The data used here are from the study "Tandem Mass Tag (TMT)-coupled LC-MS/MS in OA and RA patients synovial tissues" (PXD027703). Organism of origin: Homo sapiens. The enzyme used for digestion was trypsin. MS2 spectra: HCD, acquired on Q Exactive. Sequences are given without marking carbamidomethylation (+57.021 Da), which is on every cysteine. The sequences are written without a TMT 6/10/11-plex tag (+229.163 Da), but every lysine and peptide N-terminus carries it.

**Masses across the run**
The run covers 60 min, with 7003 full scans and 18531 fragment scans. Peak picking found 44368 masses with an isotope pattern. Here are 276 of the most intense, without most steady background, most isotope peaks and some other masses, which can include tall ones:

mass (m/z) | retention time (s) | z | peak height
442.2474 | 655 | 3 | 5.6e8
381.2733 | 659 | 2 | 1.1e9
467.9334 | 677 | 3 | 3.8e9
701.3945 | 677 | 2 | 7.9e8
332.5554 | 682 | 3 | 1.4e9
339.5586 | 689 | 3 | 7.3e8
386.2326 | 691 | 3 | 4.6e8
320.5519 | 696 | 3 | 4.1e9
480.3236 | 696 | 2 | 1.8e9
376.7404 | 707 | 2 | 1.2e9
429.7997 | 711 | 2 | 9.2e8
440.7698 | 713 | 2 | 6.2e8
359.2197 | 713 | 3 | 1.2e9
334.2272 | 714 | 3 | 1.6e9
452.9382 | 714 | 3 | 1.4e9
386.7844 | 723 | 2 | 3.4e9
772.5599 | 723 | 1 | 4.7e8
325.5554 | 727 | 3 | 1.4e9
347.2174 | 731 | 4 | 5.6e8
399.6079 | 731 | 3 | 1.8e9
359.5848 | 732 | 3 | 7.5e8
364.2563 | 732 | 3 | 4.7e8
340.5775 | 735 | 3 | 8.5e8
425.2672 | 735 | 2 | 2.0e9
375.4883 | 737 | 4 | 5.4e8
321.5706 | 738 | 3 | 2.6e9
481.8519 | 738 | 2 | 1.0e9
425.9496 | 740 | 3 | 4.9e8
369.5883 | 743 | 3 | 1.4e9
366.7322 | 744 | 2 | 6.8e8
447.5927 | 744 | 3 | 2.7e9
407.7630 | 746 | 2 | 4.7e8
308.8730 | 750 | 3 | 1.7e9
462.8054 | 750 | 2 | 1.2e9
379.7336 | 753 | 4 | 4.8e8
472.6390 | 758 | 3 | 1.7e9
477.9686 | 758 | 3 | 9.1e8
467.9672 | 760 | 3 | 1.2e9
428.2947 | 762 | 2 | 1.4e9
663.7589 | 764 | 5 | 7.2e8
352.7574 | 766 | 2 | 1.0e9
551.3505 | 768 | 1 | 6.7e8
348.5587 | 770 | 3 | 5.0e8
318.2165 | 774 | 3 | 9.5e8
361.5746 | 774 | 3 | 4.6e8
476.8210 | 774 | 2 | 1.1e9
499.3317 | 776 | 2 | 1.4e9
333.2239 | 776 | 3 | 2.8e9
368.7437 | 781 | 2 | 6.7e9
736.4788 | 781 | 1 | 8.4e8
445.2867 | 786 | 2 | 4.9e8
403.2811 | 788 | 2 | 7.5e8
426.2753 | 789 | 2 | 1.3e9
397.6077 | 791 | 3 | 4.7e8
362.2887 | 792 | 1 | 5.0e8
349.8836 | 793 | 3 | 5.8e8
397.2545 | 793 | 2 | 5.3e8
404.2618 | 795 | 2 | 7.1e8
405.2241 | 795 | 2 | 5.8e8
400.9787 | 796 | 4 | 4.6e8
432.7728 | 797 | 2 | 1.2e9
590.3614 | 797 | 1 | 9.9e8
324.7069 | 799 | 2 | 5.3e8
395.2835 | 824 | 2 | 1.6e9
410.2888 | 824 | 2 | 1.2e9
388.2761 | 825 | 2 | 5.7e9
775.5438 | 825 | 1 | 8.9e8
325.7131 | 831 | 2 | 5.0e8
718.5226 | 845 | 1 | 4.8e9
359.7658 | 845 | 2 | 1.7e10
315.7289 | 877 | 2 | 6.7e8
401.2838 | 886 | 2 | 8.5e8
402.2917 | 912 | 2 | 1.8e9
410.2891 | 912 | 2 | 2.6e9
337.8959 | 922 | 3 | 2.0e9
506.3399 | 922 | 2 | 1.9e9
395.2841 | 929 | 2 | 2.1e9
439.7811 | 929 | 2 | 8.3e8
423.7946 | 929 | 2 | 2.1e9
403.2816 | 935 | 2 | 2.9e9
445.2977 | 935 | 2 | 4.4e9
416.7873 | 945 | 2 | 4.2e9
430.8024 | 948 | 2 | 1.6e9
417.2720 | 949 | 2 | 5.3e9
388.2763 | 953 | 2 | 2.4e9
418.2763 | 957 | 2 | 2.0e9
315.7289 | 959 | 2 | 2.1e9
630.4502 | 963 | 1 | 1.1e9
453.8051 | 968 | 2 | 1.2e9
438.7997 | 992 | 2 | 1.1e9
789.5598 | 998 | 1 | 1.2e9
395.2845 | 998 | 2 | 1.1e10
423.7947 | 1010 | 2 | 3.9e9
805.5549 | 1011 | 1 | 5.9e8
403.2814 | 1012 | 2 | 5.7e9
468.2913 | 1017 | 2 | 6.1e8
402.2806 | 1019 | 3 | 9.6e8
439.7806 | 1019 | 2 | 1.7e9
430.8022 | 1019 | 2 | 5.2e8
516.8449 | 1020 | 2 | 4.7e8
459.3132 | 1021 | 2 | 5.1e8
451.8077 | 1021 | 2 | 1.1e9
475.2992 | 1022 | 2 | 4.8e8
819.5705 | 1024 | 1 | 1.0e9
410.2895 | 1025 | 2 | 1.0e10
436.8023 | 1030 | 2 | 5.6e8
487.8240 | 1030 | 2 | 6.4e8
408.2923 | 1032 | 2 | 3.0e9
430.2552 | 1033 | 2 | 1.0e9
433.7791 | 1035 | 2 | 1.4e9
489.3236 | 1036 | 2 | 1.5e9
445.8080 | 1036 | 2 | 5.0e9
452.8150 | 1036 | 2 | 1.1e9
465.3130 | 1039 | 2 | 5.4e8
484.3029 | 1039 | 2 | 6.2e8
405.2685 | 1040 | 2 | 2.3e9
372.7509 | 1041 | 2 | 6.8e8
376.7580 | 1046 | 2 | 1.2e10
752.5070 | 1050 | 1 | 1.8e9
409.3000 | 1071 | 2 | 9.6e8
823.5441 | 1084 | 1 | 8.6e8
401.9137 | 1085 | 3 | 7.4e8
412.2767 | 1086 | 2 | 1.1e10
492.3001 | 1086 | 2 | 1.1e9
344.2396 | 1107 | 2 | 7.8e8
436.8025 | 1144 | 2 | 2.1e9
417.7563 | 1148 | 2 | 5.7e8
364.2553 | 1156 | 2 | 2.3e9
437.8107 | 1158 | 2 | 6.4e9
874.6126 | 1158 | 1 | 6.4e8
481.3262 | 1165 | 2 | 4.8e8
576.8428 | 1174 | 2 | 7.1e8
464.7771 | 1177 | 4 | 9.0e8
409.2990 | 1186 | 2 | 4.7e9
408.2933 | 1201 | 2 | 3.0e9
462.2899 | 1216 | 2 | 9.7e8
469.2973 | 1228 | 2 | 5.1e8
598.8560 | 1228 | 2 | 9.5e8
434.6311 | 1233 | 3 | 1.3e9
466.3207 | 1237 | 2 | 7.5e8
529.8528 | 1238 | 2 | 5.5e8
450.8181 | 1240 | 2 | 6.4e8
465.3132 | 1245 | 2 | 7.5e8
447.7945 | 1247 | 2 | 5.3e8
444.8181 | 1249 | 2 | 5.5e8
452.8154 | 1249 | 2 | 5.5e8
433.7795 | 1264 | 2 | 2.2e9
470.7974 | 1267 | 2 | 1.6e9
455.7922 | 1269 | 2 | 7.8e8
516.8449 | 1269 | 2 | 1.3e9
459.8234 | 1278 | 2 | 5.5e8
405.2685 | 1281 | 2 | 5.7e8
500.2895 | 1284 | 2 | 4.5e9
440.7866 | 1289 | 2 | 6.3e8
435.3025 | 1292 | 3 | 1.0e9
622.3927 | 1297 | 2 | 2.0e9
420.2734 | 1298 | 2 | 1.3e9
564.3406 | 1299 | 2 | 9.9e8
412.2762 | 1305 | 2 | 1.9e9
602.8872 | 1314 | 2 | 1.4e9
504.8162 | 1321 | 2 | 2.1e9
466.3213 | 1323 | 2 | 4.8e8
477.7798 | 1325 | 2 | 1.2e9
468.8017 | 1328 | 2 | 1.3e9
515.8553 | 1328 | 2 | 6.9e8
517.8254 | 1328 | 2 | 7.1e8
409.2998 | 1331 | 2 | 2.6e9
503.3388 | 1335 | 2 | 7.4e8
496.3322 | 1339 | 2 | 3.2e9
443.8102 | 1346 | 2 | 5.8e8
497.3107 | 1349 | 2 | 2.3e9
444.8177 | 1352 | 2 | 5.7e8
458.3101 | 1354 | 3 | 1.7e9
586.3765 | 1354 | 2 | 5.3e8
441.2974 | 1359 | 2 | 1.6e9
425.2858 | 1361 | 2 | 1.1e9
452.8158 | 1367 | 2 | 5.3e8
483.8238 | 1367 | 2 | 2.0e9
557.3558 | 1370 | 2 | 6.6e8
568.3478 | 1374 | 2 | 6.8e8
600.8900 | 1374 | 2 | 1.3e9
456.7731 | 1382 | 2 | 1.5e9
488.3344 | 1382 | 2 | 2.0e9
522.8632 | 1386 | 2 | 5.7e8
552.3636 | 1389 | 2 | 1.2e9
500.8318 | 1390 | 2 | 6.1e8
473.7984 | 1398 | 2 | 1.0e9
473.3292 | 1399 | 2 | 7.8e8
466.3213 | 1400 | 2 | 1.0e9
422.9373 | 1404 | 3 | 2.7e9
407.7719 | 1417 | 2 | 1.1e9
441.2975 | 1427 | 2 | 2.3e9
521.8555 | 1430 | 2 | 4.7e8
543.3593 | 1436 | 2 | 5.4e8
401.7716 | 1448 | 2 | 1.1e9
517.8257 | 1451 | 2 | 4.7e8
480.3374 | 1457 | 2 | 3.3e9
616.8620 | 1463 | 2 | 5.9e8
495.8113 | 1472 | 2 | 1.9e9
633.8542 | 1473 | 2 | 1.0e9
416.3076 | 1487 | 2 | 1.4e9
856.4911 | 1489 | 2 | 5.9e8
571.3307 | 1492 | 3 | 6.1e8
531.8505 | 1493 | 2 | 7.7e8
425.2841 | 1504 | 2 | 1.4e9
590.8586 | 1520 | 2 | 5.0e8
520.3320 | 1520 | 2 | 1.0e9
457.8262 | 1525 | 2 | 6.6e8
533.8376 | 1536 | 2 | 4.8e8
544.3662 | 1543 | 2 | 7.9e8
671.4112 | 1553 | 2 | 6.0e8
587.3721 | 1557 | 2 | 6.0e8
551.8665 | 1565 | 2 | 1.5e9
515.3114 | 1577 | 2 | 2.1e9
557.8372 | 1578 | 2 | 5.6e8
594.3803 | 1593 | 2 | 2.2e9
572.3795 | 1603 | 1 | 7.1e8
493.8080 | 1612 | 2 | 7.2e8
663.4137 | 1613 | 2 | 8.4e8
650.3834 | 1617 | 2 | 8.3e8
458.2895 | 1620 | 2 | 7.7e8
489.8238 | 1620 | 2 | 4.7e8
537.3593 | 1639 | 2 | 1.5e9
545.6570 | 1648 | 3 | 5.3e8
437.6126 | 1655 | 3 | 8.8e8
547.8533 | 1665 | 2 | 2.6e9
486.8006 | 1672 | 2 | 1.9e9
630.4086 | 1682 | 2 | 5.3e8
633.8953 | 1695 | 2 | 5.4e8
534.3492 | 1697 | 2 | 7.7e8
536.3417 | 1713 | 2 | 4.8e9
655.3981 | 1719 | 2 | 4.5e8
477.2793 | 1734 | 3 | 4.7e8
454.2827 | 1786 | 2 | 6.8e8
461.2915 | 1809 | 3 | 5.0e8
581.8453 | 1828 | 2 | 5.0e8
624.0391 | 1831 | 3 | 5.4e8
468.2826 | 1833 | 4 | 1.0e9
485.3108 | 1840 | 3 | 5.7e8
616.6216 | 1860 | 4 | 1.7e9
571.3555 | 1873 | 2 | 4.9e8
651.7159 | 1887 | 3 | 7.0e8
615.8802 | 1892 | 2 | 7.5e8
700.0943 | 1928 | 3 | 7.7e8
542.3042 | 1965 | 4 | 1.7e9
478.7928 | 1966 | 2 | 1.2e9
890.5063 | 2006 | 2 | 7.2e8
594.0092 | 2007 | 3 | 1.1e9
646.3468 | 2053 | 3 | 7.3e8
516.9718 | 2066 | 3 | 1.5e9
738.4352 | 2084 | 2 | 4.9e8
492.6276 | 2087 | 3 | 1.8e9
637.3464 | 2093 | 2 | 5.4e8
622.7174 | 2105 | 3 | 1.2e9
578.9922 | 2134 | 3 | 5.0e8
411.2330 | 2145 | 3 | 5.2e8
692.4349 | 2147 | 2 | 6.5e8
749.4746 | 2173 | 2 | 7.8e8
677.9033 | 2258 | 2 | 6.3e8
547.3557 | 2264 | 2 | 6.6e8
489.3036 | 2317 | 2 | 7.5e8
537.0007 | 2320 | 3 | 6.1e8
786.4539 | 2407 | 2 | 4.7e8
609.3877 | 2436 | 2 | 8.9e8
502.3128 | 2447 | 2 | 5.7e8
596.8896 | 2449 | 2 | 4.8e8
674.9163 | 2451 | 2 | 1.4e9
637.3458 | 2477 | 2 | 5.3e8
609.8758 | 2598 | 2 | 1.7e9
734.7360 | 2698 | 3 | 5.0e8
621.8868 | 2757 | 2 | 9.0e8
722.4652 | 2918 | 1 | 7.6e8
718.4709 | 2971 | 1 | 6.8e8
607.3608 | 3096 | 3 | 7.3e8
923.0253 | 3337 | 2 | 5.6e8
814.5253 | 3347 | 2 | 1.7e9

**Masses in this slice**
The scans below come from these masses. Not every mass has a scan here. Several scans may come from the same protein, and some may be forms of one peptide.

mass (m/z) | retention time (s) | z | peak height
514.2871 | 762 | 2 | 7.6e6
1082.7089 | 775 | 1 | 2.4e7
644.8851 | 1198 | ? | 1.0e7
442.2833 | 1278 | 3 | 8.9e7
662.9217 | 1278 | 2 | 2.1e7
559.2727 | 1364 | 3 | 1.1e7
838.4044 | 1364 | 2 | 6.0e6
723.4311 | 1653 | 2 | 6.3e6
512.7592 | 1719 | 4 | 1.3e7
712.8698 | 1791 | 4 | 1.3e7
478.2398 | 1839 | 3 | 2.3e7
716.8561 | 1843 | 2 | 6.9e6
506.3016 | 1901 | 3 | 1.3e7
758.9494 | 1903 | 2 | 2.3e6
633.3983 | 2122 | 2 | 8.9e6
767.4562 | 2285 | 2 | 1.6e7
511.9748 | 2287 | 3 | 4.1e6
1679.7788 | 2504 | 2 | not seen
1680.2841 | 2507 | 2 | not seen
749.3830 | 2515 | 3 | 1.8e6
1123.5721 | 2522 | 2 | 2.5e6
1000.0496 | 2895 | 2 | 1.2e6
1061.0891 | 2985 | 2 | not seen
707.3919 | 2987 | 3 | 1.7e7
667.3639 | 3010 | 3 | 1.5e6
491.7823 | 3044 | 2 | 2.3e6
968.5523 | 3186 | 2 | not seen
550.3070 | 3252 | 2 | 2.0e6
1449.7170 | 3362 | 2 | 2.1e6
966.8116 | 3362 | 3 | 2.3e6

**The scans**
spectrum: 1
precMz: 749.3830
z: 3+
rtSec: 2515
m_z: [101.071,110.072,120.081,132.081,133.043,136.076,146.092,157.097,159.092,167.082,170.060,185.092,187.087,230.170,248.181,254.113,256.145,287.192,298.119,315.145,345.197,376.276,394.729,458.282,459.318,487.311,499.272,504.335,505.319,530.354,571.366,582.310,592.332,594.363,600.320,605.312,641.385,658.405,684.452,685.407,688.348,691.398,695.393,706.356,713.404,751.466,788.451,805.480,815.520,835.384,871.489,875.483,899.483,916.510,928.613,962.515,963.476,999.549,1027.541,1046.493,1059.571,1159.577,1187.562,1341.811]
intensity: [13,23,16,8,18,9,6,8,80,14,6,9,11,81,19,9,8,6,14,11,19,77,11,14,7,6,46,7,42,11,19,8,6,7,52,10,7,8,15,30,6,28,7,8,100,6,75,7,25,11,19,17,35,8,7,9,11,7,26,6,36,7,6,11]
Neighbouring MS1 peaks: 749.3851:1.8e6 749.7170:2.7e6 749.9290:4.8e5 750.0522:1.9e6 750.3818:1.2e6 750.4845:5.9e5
Match: GPDTLWQCPSSPWEK
How sure: 0.99
Protein: Scavenger receptor cysteine-rich type 1 protein M130 (CD163, Q86VB7)
Annotation:
- imm Q, 101.071
- imm C(cam), 133.043
- int(PS-28), 157.097
- imm W, 159.092
- int(PS-18), 167.082
- int(PS), 185.092
- tag ion, 230.170
- b1, 287.192
- int(WQ), 315.145
- y1, 376.276
- y4(2+), 394.729
- y2-18, 487.311
- b3, 499.272
- y2, 505.319
- b4-18, 582.310
- b4, 600.320
- a5, 685.407
- y3, 691.398
- b5-18, 695.393
- b5, 713.404
- y4, 788.451
- a6, 871.489
- y5, 875.483
- b6, 899.483
- y6, 962.515
- a7, 999.549
- b7, 1027.541
- y7, 1059.571
- a8, 1159.577
- b8, 1187.562

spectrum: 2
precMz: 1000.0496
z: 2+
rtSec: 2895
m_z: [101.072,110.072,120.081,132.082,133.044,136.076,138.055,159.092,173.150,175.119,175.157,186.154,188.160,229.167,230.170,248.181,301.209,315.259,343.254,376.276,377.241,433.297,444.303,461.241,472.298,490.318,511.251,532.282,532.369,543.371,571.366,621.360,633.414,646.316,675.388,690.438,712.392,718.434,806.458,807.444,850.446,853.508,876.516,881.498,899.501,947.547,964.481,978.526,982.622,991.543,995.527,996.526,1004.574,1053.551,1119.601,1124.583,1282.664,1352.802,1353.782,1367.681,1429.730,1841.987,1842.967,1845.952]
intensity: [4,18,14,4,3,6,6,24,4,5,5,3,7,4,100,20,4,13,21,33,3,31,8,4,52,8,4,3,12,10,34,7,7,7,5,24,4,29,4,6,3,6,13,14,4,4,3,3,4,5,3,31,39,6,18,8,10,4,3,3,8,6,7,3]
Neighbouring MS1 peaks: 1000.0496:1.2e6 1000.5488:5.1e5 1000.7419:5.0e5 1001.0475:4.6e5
Match: LEVFYNGAWGTVGK
How sure: 0.90
Protein: Scavenger receptor cysteine-rich type 1 protein M130 (CD163, Q86VB7)
Annotation:
- imm F, 120.081
- imm Y, 136.076
- imm W, 159.092
- tag ion, 230.170
- a1, 315.259
- b1, 343.254
- y1, 376.276
- y2, 433.297
- a2, 444.303
- b2, 472.298
- y3, 532.369
- a3, 543.371
- b3, 571.366
- y4, 633.414
- y5, 690.438
- b4, 718.434
- a5, 853.508
- y6, 876.516
- b5, 881.498
- y7, 947.547
- parent-17(2+), 991.543
- y8, 1004.574

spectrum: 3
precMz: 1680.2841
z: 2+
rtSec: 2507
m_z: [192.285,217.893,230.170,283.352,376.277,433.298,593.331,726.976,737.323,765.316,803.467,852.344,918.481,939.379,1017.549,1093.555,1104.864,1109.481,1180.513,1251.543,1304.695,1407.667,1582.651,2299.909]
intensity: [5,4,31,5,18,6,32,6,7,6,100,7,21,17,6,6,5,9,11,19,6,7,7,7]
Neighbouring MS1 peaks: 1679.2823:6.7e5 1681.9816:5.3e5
Match: SQCCSSLGAAWGSPCTLCQVDPICGK at M+2
How sure: 0.90
Protein: Fibrillin-1 (FBN1, P35555)
Annotation:
- tag ion, 230.170
- y1, 376.277
- y2, 433.298
- y3, 593.331
- a4, 737.323
- b4, 765.316
- y5, 803.467
- b5, 852.344
- y6, 918.481
- b6, 939.379
- y7, 1017.549
- b8, 1109.481
- b9, 1180.513
- b10, 1251.543

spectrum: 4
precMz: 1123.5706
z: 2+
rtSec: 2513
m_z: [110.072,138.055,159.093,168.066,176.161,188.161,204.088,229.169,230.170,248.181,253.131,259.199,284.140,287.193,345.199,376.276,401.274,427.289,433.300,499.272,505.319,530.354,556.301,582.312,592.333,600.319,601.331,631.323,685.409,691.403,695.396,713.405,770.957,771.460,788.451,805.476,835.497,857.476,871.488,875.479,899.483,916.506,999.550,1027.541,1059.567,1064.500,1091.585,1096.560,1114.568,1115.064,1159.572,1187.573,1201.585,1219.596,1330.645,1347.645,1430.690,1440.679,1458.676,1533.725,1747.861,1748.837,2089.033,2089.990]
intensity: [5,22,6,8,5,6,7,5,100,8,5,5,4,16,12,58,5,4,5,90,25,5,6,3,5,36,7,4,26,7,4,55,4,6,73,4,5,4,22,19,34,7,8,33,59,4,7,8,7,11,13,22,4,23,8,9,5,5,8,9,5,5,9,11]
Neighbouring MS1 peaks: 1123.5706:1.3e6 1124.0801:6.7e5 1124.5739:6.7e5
The same neutral mass as scan 1, in a different charge state and at about the same time. The peaks in common include scan 1's b7, b8, y1, y2, y3, y4, y5 and y7.
Match: GPDTLWQCPSSPWEK
How sure: 0.99
Protein: Scavenger receptor cysteine-rich type 1 protein M130 (CD163, Q86VB7)
Annotation:
- imm W, 159.093
- tag ion, 230.170
- a1, 259.199
- int(PW), 284.140
- b1, 287.193
- y1, 376.276
- b3, 499.272
- y2, 505.319
- b4-18, 582.312
- b4, 600.319
- a5, 685.409
- y3, 691.403
- b5-18, 695.396
- b5, 713.405
- y4, 788.451
- y5-18, 857.476
- a6, 871.488
- y5, 875.479
- b6, 899.483
- a7, 999.550
- b7, 1027.541
- y7, 1059.567
- parent-18(2+), 1114.568
- parent-17(2+), 1115.064
- a8, 1159.572
- b8, 1187.573
- y8-18, 1201.585
- y8, 1219.596
- y9-17, 1330.645
- y9, 1347.645
- a11, 1430.690
- b11-18, 1440.679
- b11, 1458.676
- y10, 1533.725
- y12, 1747.861

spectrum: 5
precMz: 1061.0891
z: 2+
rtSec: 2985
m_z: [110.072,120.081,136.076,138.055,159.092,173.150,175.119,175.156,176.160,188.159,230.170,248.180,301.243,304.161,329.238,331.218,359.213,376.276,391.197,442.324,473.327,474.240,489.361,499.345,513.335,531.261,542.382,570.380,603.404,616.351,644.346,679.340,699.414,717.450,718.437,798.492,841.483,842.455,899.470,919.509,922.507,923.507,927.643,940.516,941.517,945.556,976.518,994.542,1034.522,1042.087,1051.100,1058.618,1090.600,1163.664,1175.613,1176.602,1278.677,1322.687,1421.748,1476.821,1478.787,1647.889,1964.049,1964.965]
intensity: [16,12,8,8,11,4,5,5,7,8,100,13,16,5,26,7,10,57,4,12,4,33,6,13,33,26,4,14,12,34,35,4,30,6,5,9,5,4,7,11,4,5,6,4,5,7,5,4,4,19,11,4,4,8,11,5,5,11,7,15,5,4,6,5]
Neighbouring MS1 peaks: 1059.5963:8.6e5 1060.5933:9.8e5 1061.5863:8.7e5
Match: EDGLPTGYLFVWHK at M+1
How sure: 0.99
Protein: Peptidyl-prolyl cis-trans isomerase FKBP10 (FKBP10, Q96AY3)
Annotation:
- imm H, 110.072
- imm F, 120.081
- imm Y, 136.076
- imm W, 159.092
- tag ion, 230.170
- a1, 331.218
- b1, 359.213
- y1, 376.276
- b2, 474.240
- y2, 513.335
- b3, 531.261
- a4, 616.351
- b4, 644.346
- y3, 699.414
- y4, 798.492
- b6, 842.455
- b7, 899.470
- y5, 945.556
- b9, 1175.613
- b10, 1322.687
- b11, 1421.748
- y10, 1476.821

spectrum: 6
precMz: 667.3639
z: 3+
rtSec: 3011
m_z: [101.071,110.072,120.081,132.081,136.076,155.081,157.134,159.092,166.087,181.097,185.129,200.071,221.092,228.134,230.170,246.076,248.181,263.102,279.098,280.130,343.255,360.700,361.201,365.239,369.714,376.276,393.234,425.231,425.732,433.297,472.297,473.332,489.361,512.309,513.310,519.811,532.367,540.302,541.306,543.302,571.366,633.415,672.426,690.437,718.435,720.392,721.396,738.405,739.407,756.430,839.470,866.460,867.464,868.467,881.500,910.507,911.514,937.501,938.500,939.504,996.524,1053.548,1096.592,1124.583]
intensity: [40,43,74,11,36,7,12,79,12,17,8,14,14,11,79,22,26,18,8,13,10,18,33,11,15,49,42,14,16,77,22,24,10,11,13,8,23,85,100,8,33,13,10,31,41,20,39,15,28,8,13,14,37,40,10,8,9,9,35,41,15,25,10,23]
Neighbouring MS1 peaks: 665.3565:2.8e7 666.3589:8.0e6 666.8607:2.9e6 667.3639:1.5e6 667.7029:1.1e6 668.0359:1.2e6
Compared with scan 2, this peptide measures about 0.99 Da heavier. The peaks in common include that scan's b3, b4, b5, y1, y2, y3, y4 and y5.
Match: LEVFYN(deam)GAWGTVGK
How sure: 0.90
Protein: Scavenger receptor cysteine-rich type 1 protein M130 (CD163, Q86VB7)
Annotation:
- imm F, 120.081
- imm Y, 136.076
- imm W, 159.092
- tag ion, 230.170
- b1, 343.255
- y1, 376.276
- y2, 433.297
- b2, 472.297
- y3, 532.367
- b3, 571.366
- y4, 633.415
- y5-18, 672.426
- y5, 690.437
- b4, 718.435
- b5, 881.500
- b6, 996.524
- b7, 1053.548
- a8, 1096.592
- b8, 1124.583

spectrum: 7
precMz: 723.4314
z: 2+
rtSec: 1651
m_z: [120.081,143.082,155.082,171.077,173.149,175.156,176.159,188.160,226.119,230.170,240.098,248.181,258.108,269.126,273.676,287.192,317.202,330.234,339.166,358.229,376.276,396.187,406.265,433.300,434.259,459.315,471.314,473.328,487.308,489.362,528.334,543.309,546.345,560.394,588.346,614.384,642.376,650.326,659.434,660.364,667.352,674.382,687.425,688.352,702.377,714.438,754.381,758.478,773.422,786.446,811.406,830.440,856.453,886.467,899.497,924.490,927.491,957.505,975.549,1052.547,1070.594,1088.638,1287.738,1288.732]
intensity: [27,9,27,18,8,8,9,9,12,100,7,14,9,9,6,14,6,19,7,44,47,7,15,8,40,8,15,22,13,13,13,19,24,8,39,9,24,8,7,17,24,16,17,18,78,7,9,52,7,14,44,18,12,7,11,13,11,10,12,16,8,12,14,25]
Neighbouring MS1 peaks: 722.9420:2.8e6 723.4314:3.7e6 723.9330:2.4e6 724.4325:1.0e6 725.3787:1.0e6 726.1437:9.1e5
Match: QLGCPTAIK
How sure: 0.99
Protein: Scavenger receptor cysteine-rich type 1 protein M130 (CD163, Q86VB7)
Annotation:
- tag ion, 230.170
- a1, 330.234
- b1, 358.229
- y1, 376.276
- b2, 471.314
- y2, 489.362
- b3, 528.334
- y3, 560.394
- b6, 886.467
- b7, 957.505
- y7, 975.549
- b8, 1070.594
- y8, 1088.638

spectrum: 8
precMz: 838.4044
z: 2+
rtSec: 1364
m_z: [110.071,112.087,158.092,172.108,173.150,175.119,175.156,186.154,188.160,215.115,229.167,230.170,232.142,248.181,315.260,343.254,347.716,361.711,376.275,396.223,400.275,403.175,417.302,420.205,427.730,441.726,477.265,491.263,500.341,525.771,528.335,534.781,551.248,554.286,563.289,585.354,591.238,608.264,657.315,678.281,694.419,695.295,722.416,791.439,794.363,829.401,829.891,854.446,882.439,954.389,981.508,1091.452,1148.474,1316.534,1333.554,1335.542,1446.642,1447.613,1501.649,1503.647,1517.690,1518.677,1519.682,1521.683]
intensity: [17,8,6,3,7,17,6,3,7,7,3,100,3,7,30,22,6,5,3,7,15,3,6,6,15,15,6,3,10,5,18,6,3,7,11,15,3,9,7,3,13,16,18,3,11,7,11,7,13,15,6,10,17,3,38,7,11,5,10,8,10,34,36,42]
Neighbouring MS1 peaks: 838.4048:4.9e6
Match: IGQGHCVSGMGMGR
How sure: 0.99
Protein: Fibrillin-1 (FBN1, P35555)
Annotation:
- imm H, 110.071
- imm R-17, 112.087
- y1-17, 158.092
- y1, 175.119
- y2-17, 215.115
- tag ion, 230.170
- y2, 232.142
- a1, 315.260
- b1, 343.254
- b2, 400.275
- y4-17, 403.175
- y4, 420.205
- b7(2+), 491.263
- a3, 500.341
- b8-18(2+), 525.771
- b3, 528.335
- b8(2+), 534.781
- y5, 551.248
- b9-18(2+), 554.286
- b9(2+), 563.289
- b4, 585.354
- y6-17, 591.238
- y6, 608.264
- b11(2+), 657.315
- y7-17, 678.281
- a5, 694.419
- y7, 695.295
- b5, 722.416
- y8, 794.363
- parent-18(2+), 829.401
- parent-17(2+), 829.891
- a6, 854.446
- b6, 882.439
- y9, 954.389
- b7, 981.508
- y10, 1091.452
- y11, 1148.474
- y13-17, 1316.534
- y13, 1333.554

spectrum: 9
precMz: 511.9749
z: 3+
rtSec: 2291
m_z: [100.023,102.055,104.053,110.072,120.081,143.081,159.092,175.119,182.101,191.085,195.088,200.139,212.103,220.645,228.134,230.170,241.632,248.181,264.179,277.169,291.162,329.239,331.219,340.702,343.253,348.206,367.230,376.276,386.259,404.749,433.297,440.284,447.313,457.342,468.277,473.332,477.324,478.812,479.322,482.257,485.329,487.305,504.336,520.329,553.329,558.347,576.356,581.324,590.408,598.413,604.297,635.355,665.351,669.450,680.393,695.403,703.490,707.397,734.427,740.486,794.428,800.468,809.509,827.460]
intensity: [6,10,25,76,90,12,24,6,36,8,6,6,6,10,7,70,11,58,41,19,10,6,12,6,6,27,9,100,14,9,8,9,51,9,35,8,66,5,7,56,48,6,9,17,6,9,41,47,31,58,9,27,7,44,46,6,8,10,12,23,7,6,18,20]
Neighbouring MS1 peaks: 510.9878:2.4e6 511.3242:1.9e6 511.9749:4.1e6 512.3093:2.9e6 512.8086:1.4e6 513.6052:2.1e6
Match: VGVLAASMEAK
How sure: 0.99
Protein: LIM domain and actin-binding protein 1 (LIMA1, Q9UHB6)
Annotation:
- imm E, 102.055
- imm M, 104.053
- tag ion, 230.170
- b1, 329.239
- y1, 376.276
- b2, 386.259
- y2, 447.313
- b3, 485.329
- y3-18, 558.347
- y3, 576.356
- b4, 598.413
- b5, 669.450
- y4, 707.397
- b6, 740.486
- y5, 794.428
- b7-18, 809.509
Probably co-isolated: HDVVFLITK, charge 3, m/z 510.65; its peaks: y2 477.324, b2 482.257, b3 581.324, y3 590.408, b4 680.393, y4 703.490, b5 827.460

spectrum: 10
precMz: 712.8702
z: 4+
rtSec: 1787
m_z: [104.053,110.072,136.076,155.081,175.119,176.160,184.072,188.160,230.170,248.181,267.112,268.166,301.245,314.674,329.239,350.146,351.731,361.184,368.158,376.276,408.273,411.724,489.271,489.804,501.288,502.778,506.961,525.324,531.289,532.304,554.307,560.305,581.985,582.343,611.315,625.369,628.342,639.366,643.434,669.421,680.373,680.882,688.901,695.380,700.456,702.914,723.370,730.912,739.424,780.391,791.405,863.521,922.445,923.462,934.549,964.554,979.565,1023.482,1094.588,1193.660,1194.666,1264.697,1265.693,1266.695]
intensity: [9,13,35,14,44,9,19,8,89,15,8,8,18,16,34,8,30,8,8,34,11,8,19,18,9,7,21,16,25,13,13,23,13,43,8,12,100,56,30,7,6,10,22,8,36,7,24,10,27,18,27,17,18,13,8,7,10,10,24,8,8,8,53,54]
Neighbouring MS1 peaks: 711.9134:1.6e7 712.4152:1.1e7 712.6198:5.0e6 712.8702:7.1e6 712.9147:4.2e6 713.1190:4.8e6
Match: KDLYANNVM(ox)SGGTTMYPGIADR
How sure: 0.90
Protein: Actin, alpha skeletal muscle (ACTA1, P68133)
Annotation:
- imm M, 104.053
- imm Y, 136.076
- y1, 175.119
- tag ion, 230.170
- int(PGI), 268.166
- y6(2+), 314.674
- b2(2+), 351.731
- y3, 361.184
- b3(2+), 408.273
- b4(2+), 489.804
- b5(2+), 525.324
- y5, 531.289
- b6(2+), 582.343
- y6-17, 611.315
- y6, 628.342
- b7(2+), 639.366
- b8(2+), 688.901
- y7, 791.405
- y8, 922.445
Probably co-isolated: VCAYGPGLK, charge 2, m/z 711.91; its peaks: y1 376.276, b2 489.271, b3 560.305, y4 643.434, y5 700.456, b4 723.370, b5 780.391, y6 863.521, y8 1094.588

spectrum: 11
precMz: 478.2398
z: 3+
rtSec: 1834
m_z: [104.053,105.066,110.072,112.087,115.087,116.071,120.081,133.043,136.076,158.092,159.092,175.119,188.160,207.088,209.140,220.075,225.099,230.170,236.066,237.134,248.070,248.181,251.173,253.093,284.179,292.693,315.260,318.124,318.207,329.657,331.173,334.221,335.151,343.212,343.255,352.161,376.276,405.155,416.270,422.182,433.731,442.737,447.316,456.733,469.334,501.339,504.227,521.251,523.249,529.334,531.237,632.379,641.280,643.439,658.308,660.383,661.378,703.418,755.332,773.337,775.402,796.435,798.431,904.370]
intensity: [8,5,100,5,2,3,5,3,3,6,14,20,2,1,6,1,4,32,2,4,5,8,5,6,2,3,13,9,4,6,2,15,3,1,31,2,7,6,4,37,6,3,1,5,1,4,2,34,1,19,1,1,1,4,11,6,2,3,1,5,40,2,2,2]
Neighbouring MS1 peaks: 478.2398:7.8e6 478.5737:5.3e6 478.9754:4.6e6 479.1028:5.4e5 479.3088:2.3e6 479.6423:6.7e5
Match: IWMDHVSCR
How sure: 0.99
Protein: Scavenger receptor cysteine-rich type 1 protein M130 (CD163, Q86VB7)
Annotation:
- imm M, 104.053
- imm H, 110.072
- imm R-17, 112.087
- imm C(cam), 133.043
- y1-17, 158.092
- imm W, 159.092
- y1, 175.119
- int(HV-28), 209.140
- int(SC-28), 220.075
- int(DH-28), 225.099
- tag ion, 230.170
- int(HV), 237.134
- int(SC), 248.070
- int(DH), 253.093
- a1, 315.260
- y2-17, 318.124
- y5(2+), 329.657
- y2, 335.151
- b1, 343.255
- int(DHV), 352.161
- y3-17, 405.155
- y3, 422.182
- b5(2+), 456.733
- a2, 501.339
- y4-17, 504.227
- y4, 521.251
- b2, 529.334
- a3, 632.379
- y5-17, 641.280
- y5, 658.308
- y6-18, 755.332
- y6, 773.337
- b4, 775.402
- y7, 904.370

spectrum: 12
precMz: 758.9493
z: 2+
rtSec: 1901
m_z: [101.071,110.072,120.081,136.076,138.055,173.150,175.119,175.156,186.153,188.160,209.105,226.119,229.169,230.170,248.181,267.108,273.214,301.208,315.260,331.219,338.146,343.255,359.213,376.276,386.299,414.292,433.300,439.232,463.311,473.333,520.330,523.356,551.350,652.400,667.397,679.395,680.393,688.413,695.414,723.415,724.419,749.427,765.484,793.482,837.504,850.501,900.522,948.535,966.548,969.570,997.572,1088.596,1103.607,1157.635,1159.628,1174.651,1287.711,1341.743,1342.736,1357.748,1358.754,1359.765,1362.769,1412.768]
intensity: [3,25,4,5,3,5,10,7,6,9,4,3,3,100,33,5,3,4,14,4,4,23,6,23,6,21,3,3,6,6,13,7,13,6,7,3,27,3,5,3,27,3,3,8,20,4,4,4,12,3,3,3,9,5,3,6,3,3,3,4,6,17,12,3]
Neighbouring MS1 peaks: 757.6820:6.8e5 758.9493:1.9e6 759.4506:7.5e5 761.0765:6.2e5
Match: LAHEIGFGSK
How sure: 0.99
Protein: Parkinson disease protein 7 (PARK7, Q99497)
Annotation:
- imm H, 110.072
- imm F, 120.081
- int(AH), 209.105
- tag ion, 230.170
- int(HE), 267.108
- a1, 315.260
- int(AHE), 338.146
- b1, 343.255
- y1, 376.276
- a2, 386.299
- b2, 414.292
- y2, 463.311
- y3, 520.330
- a3, 523.356
- b3, 551.350
- a4, 652.400
- y4, 667.397
- b4, 680.393
- y5, 724.419
- a5, 765.484
- b5, 793.482
- y6, 837.504
- b6, 850.501
- y7-18, 948.535
- y7, 966.548
- a7, 969.570
- b7, 997.572
- y8, 1103.607
- y9, 1174.651

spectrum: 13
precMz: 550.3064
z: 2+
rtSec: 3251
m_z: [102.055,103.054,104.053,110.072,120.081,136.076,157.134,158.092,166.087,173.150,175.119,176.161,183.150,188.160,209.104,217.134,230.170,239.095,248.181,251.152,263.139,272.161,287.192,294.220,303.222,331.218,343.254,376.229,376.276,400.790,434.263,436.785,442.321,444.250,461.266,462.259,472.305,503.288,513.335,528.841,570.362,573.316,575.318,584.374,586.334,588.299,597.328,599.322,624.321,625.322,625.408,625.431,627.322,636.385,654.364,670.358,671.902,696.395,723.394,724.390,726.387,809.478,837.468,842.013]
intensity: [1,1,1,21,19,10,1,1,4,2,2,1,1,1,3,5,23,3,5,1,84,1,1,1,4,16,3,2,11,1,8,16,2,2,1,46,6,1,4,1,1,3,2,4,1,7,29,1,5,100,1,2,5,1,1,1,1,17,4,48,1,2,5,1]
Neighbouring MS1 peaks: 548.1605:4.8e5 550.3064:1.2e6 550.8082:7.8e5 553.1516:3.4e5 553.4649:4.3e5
Match: TMYVLPF
How sure: 0.75
Close rivals: TMYVIPF (0.20)
These differ only by I and L, which have the same mass.
Protein: Phosphoenolpyruvate carboxykinase [GTP], mitochondrial (PCK2, Q16822) (or a close relative)
Annotation (top candidate):
- imm M, 104.053
- imm F, 120.081
- imm Y, 136.076
- y1, 166.087
- tag ion, 230.170
- y2, 263.139
- a1, 303.222
- b1, 331.218
- a2, 434.263
- b2-18, 444.250
- b2, 462.259
- a3, 597.328
- b3, 625.322
- a4, 696.395
- b4, 724.390
- a5, 809.478
- b5, 837.468

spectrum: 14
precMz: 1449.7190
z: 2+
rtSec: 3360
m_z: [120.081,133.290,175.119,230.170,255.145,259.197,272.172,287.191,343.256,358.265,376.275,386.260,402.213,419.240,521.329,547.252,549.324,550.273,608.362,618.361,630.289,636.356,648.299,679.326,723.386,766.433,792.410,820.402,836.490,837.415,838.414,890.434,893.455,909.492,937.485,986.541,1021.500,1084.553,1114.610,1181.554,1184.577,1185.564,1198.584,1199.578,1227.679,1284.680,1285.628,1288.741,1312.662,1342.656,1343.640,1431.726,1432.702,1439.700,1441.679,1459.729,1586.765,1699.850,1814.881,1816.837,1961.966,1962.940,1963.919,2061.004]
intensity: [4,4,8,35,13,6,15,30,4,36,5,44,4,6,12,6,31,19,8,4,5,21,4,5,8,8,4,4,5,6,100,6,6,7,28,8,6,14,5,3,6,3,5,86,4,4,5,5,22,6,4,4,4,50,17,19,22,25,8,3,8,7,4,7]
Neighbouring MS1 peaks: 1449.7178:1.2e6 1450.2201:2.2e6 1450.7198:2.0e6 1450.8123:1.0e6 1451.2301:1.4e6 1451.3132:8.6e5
Match: GVYSSDVFDIFPGTYQTLEMFPR
How sure: 0.99
Protein: Ceruloplasmin (CP, P00450)
Annotation:
- imm F, 120.081
- y1, 175.119
- tag ion, 230.170
- y2-17, 255.145
- a1, 259.197
- y2, 272.172
- b1, 287.191
- a2, 358.265
- b2, 386.260
- y3-17, 402.213
- y3, 419.240
- a3, 521.329
- int(PGTYQ), 547.252
- b3, 549.324
- a4, 608.362
- b4, 636.356
- int(PGTYQT), 648.299
- y5, 679.326
- b5, 723.386
- y6, 792.410
- b6-18, 820.402
- b6, 838.414
- y7, 893.455
- a7, 909.492
- b7, 937.485
- b8, 1084.553
- y9, 1184.577
- b9, 1199.578
- y10, 1285.628
- b10, 1312.662
- y11, 1342.656
- y12, 1439.700
- b11, 1459.729
- y13, 1586.765
- y14, 1699.850
- y15, 1814.881
- y17, 2061.004

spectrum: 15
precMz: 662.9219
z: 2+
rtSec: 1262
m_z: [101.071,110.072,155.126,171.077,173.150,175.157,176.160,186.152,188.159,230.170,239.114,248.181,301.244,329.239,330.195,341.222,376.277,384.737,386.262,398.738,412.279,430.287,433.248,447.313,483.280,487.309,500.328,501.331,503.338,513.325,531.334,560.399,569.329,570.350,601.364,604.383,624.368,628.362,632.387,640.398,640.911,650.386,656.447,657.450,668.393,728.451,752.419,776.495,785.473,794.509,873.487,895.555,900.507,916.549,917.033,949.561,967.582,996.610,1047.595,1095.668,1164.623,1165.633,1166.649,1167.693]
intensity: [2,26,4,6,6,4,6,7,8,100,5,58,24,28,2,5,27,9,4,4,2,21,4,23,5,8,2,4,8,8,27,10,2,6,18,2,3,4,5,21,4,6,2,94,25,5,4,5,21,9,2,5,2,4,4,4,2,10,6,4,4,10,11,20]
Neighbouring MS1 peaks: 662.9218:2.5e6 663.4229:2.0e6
Match: VTTHPLAK
How sure: 0.99
Protein: Parkinson disease protein 7 (PARK7, Q99497)
Annotation:
- imm H, 110.072
- tag ion, 230.170
- int(TH), 239.114
- a1, 301.244
- b1, 329.239
- y1, 376.277
- b2-18, 412.279
- b2, 430.287
- y2, 447.313
- a3, 503.338
- b3-18, 513.325
- b3, 531.334
- y3, 560.399
- a4, 640.398
- b4-18, 650.386
- y4, 657.450
- b4, 668.393
- y5, 794.509
- y6, 895.555
- b7, 949.561
- y7, 996.610

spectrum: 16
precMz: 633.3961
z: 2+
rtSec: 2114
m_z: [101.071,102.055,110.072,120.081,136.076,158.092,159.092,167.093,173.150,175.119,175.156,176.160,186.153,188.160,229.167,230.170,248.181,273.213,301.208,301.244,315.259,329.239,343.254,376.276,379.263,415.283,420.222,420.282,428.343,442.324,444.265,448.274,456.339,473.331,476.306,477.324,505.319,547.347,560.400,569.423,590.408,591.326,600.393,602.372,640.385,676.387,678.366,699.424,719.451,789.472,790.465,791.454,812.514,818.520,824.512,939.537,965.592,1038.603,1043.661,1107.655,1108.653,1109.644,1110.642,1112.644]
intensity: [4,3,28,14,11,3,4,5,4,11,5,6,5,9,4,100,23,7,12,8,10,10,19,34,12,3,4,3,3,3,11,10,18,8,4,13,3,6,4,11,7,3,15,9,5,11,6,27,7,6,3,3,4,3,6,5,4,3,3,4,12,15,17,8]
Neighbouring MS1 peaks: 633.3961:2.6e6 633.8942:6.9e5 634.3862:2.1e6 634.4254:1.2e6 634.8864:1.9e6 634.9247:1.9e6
Match: AFVELTK
How sure: 0.99
Protein: Phosphoacetylglucosamine mutase (PGM3, O95394)
Annotation:
- imm E, 102.055
- imm F, 120.081
- tag ion, 230.170
- a1, 273.213
- b1, 301.208
- y1, 376.276
- a2, 420.282
- b2, 448.274
- y2, 477.324
- b3, 547.347
- y3, 590.408
- b4, 676.387
- y4, 719.451
- b5, 789.472
- y5, 818.520
- y6, 965.592

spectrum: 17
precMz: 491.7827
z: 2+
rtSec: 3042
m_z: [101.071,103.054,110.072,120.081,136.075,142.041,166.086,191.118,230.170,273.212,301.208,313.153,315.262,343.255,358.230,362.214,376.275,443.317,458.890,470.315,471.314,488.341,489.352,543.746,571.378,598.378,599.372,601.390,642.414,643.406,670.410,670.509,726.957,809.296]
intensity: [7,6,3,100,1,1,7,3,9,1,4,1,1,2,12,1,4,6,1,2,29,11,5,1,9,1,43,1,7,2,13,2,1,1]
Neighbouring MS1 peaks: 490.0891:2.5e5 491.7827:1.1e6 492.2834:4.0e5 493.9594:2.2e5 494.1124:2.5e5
Match: AGLQAFF
How sure: 0.98
Protein: Ceruloplasmin (CP, P00450)
Annotation:
- imm Q, 101.071
- imm F, 120.081
- y1, 166.086
- tag ion, 230.170
- a1, 273.212
- b1, 301.208
- y2, 313.153
- b2, 358.230
- a3, 443.317
- b3, 471.314
- a4, 571.378
- b4, 599.372
- a5, 642.414
- b5, 670.410

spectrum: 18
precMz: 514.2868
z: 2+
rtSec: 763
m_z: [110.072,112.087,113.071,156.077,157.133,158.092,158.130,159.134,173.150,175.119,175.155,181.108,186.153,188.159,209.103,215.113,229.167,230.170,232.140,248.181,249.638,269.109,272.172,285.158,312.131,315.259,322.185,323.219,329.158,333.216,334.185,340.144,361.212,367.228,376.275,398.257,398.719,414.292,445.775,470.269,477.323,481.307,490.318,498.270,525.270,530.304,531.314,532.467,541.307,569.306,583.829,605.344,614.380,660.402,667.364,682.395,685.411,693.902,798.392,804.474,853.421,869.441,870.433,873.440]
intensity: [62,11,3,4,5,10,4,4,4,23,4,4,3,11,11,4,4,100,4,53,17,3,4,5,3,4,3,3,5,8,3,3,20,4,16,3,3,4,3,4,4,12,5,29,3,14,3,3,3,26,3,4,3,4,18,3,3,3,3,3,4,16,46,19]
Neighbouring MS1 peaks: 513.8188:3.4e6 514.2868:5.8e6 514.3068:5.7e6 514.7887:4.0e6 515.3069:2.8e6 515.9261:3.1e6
Match: MHAINGR
How sure: 0.98
Protein: Ceruloplasmin (CP, P00450)
Annotation:
- imm H, 110.072
- imm R-17, 112.087
- y1-17, 158.092
- y1, 175.119
- y2-17, 215.113
- tag ion, 230.170
- y2, 232.140
- int(ING), 285.158
- int(HAI), 322.185
- y3-17, 329.158
- a1, 333.216
- y6(2+), 334.185
- b1, 361.212
- b5(2+), 398.719
- b2, 498.270
- y5, 530.304
- a3, 541.307
- b3, 569.306
- y6, 667.364
- b4, 682.395

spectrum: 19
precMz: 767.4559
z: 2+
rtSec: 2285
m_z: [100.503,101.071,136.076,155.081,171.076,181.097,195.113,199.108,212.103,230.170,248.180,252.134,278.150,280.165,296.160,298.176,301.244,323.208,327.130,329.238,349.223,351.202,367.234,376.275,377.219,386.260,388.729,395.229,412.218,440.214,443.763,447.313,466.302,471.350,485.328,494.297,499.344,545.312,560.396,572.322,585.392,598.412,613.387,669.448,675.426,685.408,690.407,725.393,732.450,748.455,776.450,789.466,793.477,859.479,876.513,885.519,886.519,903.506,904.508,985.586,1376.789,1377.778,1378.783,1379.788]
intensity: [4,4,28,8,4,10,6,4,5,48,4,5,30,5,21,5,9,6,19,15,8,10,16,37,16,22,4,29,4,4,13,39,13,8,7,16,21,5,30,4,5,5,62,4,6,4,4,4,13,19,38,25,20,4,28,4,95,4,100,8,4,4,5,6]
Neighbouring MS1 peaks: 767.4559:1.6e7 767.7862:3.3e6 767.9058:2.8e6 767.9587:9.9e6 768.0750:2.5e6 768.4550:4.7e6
The same neutral mass as scan 9, at another charge and at about the same time. The peaks in common include that scan's b1, b2, b3, b4, b5, y1 and y2.
Match: VGVLAASMEAK
How sure: 0.90
Protein: LIM domain and actin-binding protein 1 (LIMA1, Q9UHB6)
Annotation:
- tag ion, 230.170
- a1, 301.244
- b1, 329.238
- y1, 376.275
- b2, 386.260
- y2, 447.313
- b3, 485.328
- b4, 598.412
- b5, 669.448

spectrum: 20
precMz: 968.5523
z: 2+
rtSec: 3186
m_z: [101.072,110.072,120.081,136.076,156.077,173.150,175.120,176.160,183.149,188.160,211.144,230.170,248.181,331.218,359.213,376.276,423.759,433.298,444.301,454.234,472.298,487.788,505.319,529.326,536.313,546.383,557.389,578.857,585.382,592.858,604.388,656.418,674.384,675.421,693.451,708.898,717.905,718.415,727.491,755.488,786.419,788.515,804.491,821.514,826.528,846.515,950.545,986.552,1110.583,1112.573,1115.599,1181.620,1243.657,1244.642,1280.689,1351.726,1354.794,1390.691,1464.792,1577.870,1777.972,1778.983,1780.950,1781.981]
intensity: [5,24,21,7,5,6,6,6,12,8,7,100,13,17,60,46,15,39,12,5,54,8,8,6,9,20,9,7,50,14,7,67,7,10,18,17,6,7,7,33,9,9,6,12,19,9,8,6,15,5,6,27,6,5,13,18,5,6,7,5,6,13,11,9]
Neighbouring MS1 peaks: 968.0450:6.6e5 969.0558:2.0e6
Match: ELLAVACEQFLGK
How sure: 0.99
Protein: Flotillin-2 (FLOT2, Q14254)
Annotation:
- imm Q, 101.072
- imm F, 120.081
- tag ion, 230.170
- a1, 331.218
- b1, 359.213
- y1, 376.276
- y2, 433.298
- a2, 444.301
- b2, 472.298
- y3, 546.383
- a3, 557.389
- b3, 585.382
- b4, 656.418
- y4, 693.451
- a5, 727.491
- b5, 755.488
- y5-17, 804.491
- y5, 821.514
- b6, 826.528
- y6, 950.545
- b7, 986.552
- y7, 1110.583
- b8, 1115.599
- y8, 1181.620
- b9, 1243.657
- y9, 1280.689
- y10, 1351.726

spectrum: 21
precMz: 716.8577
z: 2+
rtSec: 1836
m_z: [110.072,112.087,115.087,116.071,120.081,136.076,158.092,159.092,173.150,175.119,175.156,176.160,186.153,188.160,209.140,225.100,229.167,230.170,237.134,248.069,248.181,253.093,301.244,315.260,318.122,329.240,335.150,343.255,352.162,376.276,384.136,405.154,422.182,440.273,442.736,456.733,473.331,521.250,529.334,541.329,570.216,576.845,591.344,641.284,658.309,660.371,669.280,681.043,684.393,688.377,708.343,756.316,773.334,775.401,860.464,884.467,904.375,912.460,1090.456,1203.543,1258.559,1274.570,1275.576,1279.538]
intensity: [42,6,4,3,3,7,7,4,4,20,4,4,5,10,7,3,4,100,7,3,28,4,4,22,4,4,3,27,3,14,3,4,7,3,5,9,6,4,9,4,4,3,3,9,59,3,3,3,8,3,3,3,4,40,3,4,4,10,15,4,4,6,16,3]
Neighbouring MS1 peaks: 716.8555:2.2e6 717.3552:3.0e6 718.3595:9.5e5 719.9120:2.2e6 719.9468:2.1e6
The same neutral mass as scan 11, at another charge and at about the same time. Recurring here: scan 11's b5(2+), y1, y2, y3, y4, y5, y6 and y7.
Match: IWMDHVSCR
How sure: 0.99
Protein: Scavenger receptor cysteine-rich type 1 protein M130 (CD163, Q86VB7)
Annotation:
- imm H, 110.072
- imm R-17, 112.087
- y1-17, 158.092
- imm W, 159.092
- y1, 175.119
- int(HV-28), 209.140
- int(DH-28), 225.100
- tag ion, 230.170
- int(HV), 237.134
- int(SC), 248.069
- int(DH), 253.093
- a1, 315.260
- y2-17, 318.122
- y2, 335.150
- b1, 343.255
- int(DHV), 352.162
- int(MDH), 384.136
- y3-17, 405.154
- y3, 422.182
- b5(2+), 456.733
- y4, 521.250
- b2, 529.334
- int(WMDH), 570.216
- y5-17, 641.284
- y5, 658.309
- b3, 660.371
- parent-17(2+), 708.343
- y6-17, 756.316
- y6, 773.334
- b4, 775.401
- a5, 884.467
- y7, 904.375
- b5, 912.460
- y8, 1090.456

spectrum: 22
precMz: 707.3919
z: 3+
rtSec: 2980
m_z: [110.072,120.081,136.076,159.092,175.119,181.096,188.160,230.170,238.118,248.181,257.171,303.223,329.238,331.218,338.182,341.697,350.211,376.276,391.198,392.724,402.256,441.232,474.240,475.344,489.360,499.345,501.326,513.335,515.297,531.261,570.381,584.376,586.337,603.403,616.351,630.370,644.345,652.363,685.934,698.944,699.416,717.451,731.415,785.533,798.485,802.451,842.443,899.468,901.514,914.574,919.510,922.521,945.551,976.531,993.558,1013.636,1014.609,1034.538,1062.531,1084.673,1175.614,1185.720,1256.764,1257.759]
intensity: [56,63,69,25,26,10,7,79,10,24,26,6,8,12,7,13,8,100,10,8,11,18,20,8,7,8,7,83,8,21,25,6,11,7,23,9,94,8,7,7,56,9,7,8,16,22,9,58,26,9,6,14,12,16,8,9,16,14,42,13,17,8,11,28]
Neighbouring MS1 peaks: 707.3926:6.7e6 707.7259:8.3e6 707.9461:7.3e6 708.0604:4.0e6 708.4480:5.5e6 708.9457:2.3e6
Match: EDGLPTGYLFVWHK
How sure: 0.99
Protein: Peptidyl-prolyl cis-trans isomerase FKBP10 (FKBP10, Q96AY3)
Annotation:
- imm H, 110.072
- imm F, 120.081
- imm Y, 136.076
- imm W, 159.092
- tag ion, 230.170
- y2(2+), 257.171
- a1, 331.218
- y3-17(2+), 341.697
- y3(2+), 350.211
- y1, 376.276
- b2, 474.240
- y2, 513.335
- b3, 531.261
- a4, 616.351
- b4, 644.345
- y3, 699.416
- y4, 798.485
- b6, 842.443
- b7, 899.468
- y5, 945.551
- a8, 1034.538
- b8, 1062.531
- b9, 1175.614

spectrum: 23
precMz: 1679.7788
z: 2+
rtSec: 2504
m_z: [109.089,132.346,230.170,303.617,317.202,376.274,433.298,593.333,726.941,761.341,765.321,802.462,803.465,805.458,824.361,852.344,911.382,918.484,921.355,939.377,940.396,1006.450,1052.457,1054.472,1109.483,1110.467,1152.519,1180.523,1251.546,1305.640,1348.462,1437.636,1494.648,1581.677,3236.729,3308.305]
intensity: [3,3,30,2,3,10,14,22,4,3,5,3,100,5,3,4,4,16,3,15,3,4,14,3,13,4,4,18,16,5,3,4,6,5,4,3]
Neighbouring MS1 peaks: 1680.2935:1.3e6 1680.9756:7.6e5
Match: SQCCSSLGAAWGSPCTLCQVDPICGK at M+1
How sure: 0.98
Protein: Fibrillin-1 (FBN1, P35555)
Annotation:
- tag ion, 230.170
- b1, 317.202
- y1, 376.274
- y2, 433.298
- y3, 593.333
- b4, 765.321
- y5, 803.465
- b5, 852.344
- a6, 911.382
- y6, 918.484
- b6-18, 921.355
- b6, 939.377
- b7, 1052.457
- b8, 1109.483
- a9, 1152.519
- b9, 1180.523
- b10, 1251.546
- y9, 1305.640
- b11, 1437.636
- b12, 1494.648
- b13, 1581.677

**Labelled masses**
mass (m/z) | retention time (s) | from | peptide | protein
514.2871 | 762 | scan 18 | MHAINGR | CP
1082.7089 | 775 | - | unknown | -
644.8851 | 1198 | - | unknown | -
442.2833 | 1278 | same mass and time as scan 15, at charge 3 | VTTHPLAK | PARK7
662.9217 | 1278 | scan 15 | VTTHPLAK | PARK7
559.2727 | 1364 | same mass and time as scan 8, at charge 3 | IGQGHCVSGMGMGR | FBN1
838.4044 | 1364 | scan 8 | IGQGHCVSGMGMGR | FBN1
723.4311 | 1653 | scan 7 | QLGCPTAIK | CD163
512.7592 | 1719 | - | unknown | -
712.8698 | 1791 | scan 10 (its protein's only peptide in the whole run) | KDLYANNVM(ox)SGGTTMYPGIADR | ACTA1 (rests on one peptide)
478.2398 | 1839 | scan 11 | IWMDHVSCR | CD163
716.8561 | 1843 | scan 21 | IWMDHVSCR | CD163
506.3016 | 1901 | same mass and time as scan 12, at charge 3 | LAHEIGFGSK | PARK7
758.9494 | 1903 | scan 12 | LAHEIGFGSK | PARK7
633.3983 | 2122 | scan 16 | AFVELTK | PGM3
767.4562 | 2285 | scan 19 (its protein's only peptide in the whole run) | VGVLAASMEAK | LIMA1 (rests on one peptide)
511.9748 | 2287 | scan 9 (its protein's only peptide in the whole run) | VGVLAASMEAK | LIMA1 (rests on one peptide)
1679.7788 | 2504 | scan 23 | SQCCSSLGAAWGSPCTLCQVDPICGK at M+1 | FBN1
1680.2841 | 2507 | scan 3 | SQCCSSLGAAWGSPCTLCQVDPICGK at M+2 | FBN1
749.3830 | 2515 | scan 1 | GPDTLWQCPSSPWEK | CD163
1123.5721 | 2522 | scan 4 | GPDTLWQCPSSPWEK | CD163
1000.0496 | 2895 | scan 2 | LEVFYNGAWGTVGK | CD163
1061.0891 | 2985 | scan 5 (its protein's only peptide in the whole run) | EDGLPTGYLFVWHK at M+1 | FKBP10 (rests on one peptide)
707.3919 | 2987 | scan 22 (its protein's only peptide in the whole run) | EDGLPTGYLFVWHK | FKBP10 (rests on one peptide)
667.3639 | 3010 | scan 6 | LEVFYN(deam)GAWGTVGK | CD163
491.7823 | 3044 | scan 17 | AGLQAFF | CP
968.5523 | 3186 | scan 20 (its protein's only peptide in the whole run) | ELLAVACEQFLGK | FLOT2 (rests on one peptide)
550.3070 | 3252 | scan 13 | TMYVLPF (I or L uncertain) | PCK2 (or a close relative)
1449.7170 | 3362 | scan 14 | GVYSSDVFDIFPGTYQTLEMFPR | CP
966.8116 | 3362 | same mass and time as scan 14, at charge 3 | GVYSSDVFDIFPGTYQTLEMFPR | CP

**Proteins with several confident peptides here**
- Scans 1, 2, 4, 6, 7, 11 and 21: 4 peptides of Scavenger receptor cysteine-rich type 1 protein M130 (CD163, Q86VB7). These scans cover residues 91-99, 113-121, 839-852 and 898-912 of its 1156 residues.
- Scans 3, 8 and 23: 2 peptides of Fibrillin-1 (FBN1, P35555). These scans cover residues 873-898 and 2681-2694 of its 2871 residues.
- Scans 12 and 15: 2 peptides of Parkinson disease protein 7 (PARK7, Q99497). These scans cover residues 113-130 of its 189 residues.
- Scans 14, 17 and 18: 3 peptides of Ceruloplasmin (CP, P00450). These scans cover residues 346-352, 958-964 and 1009-1031 of its 1065 residues.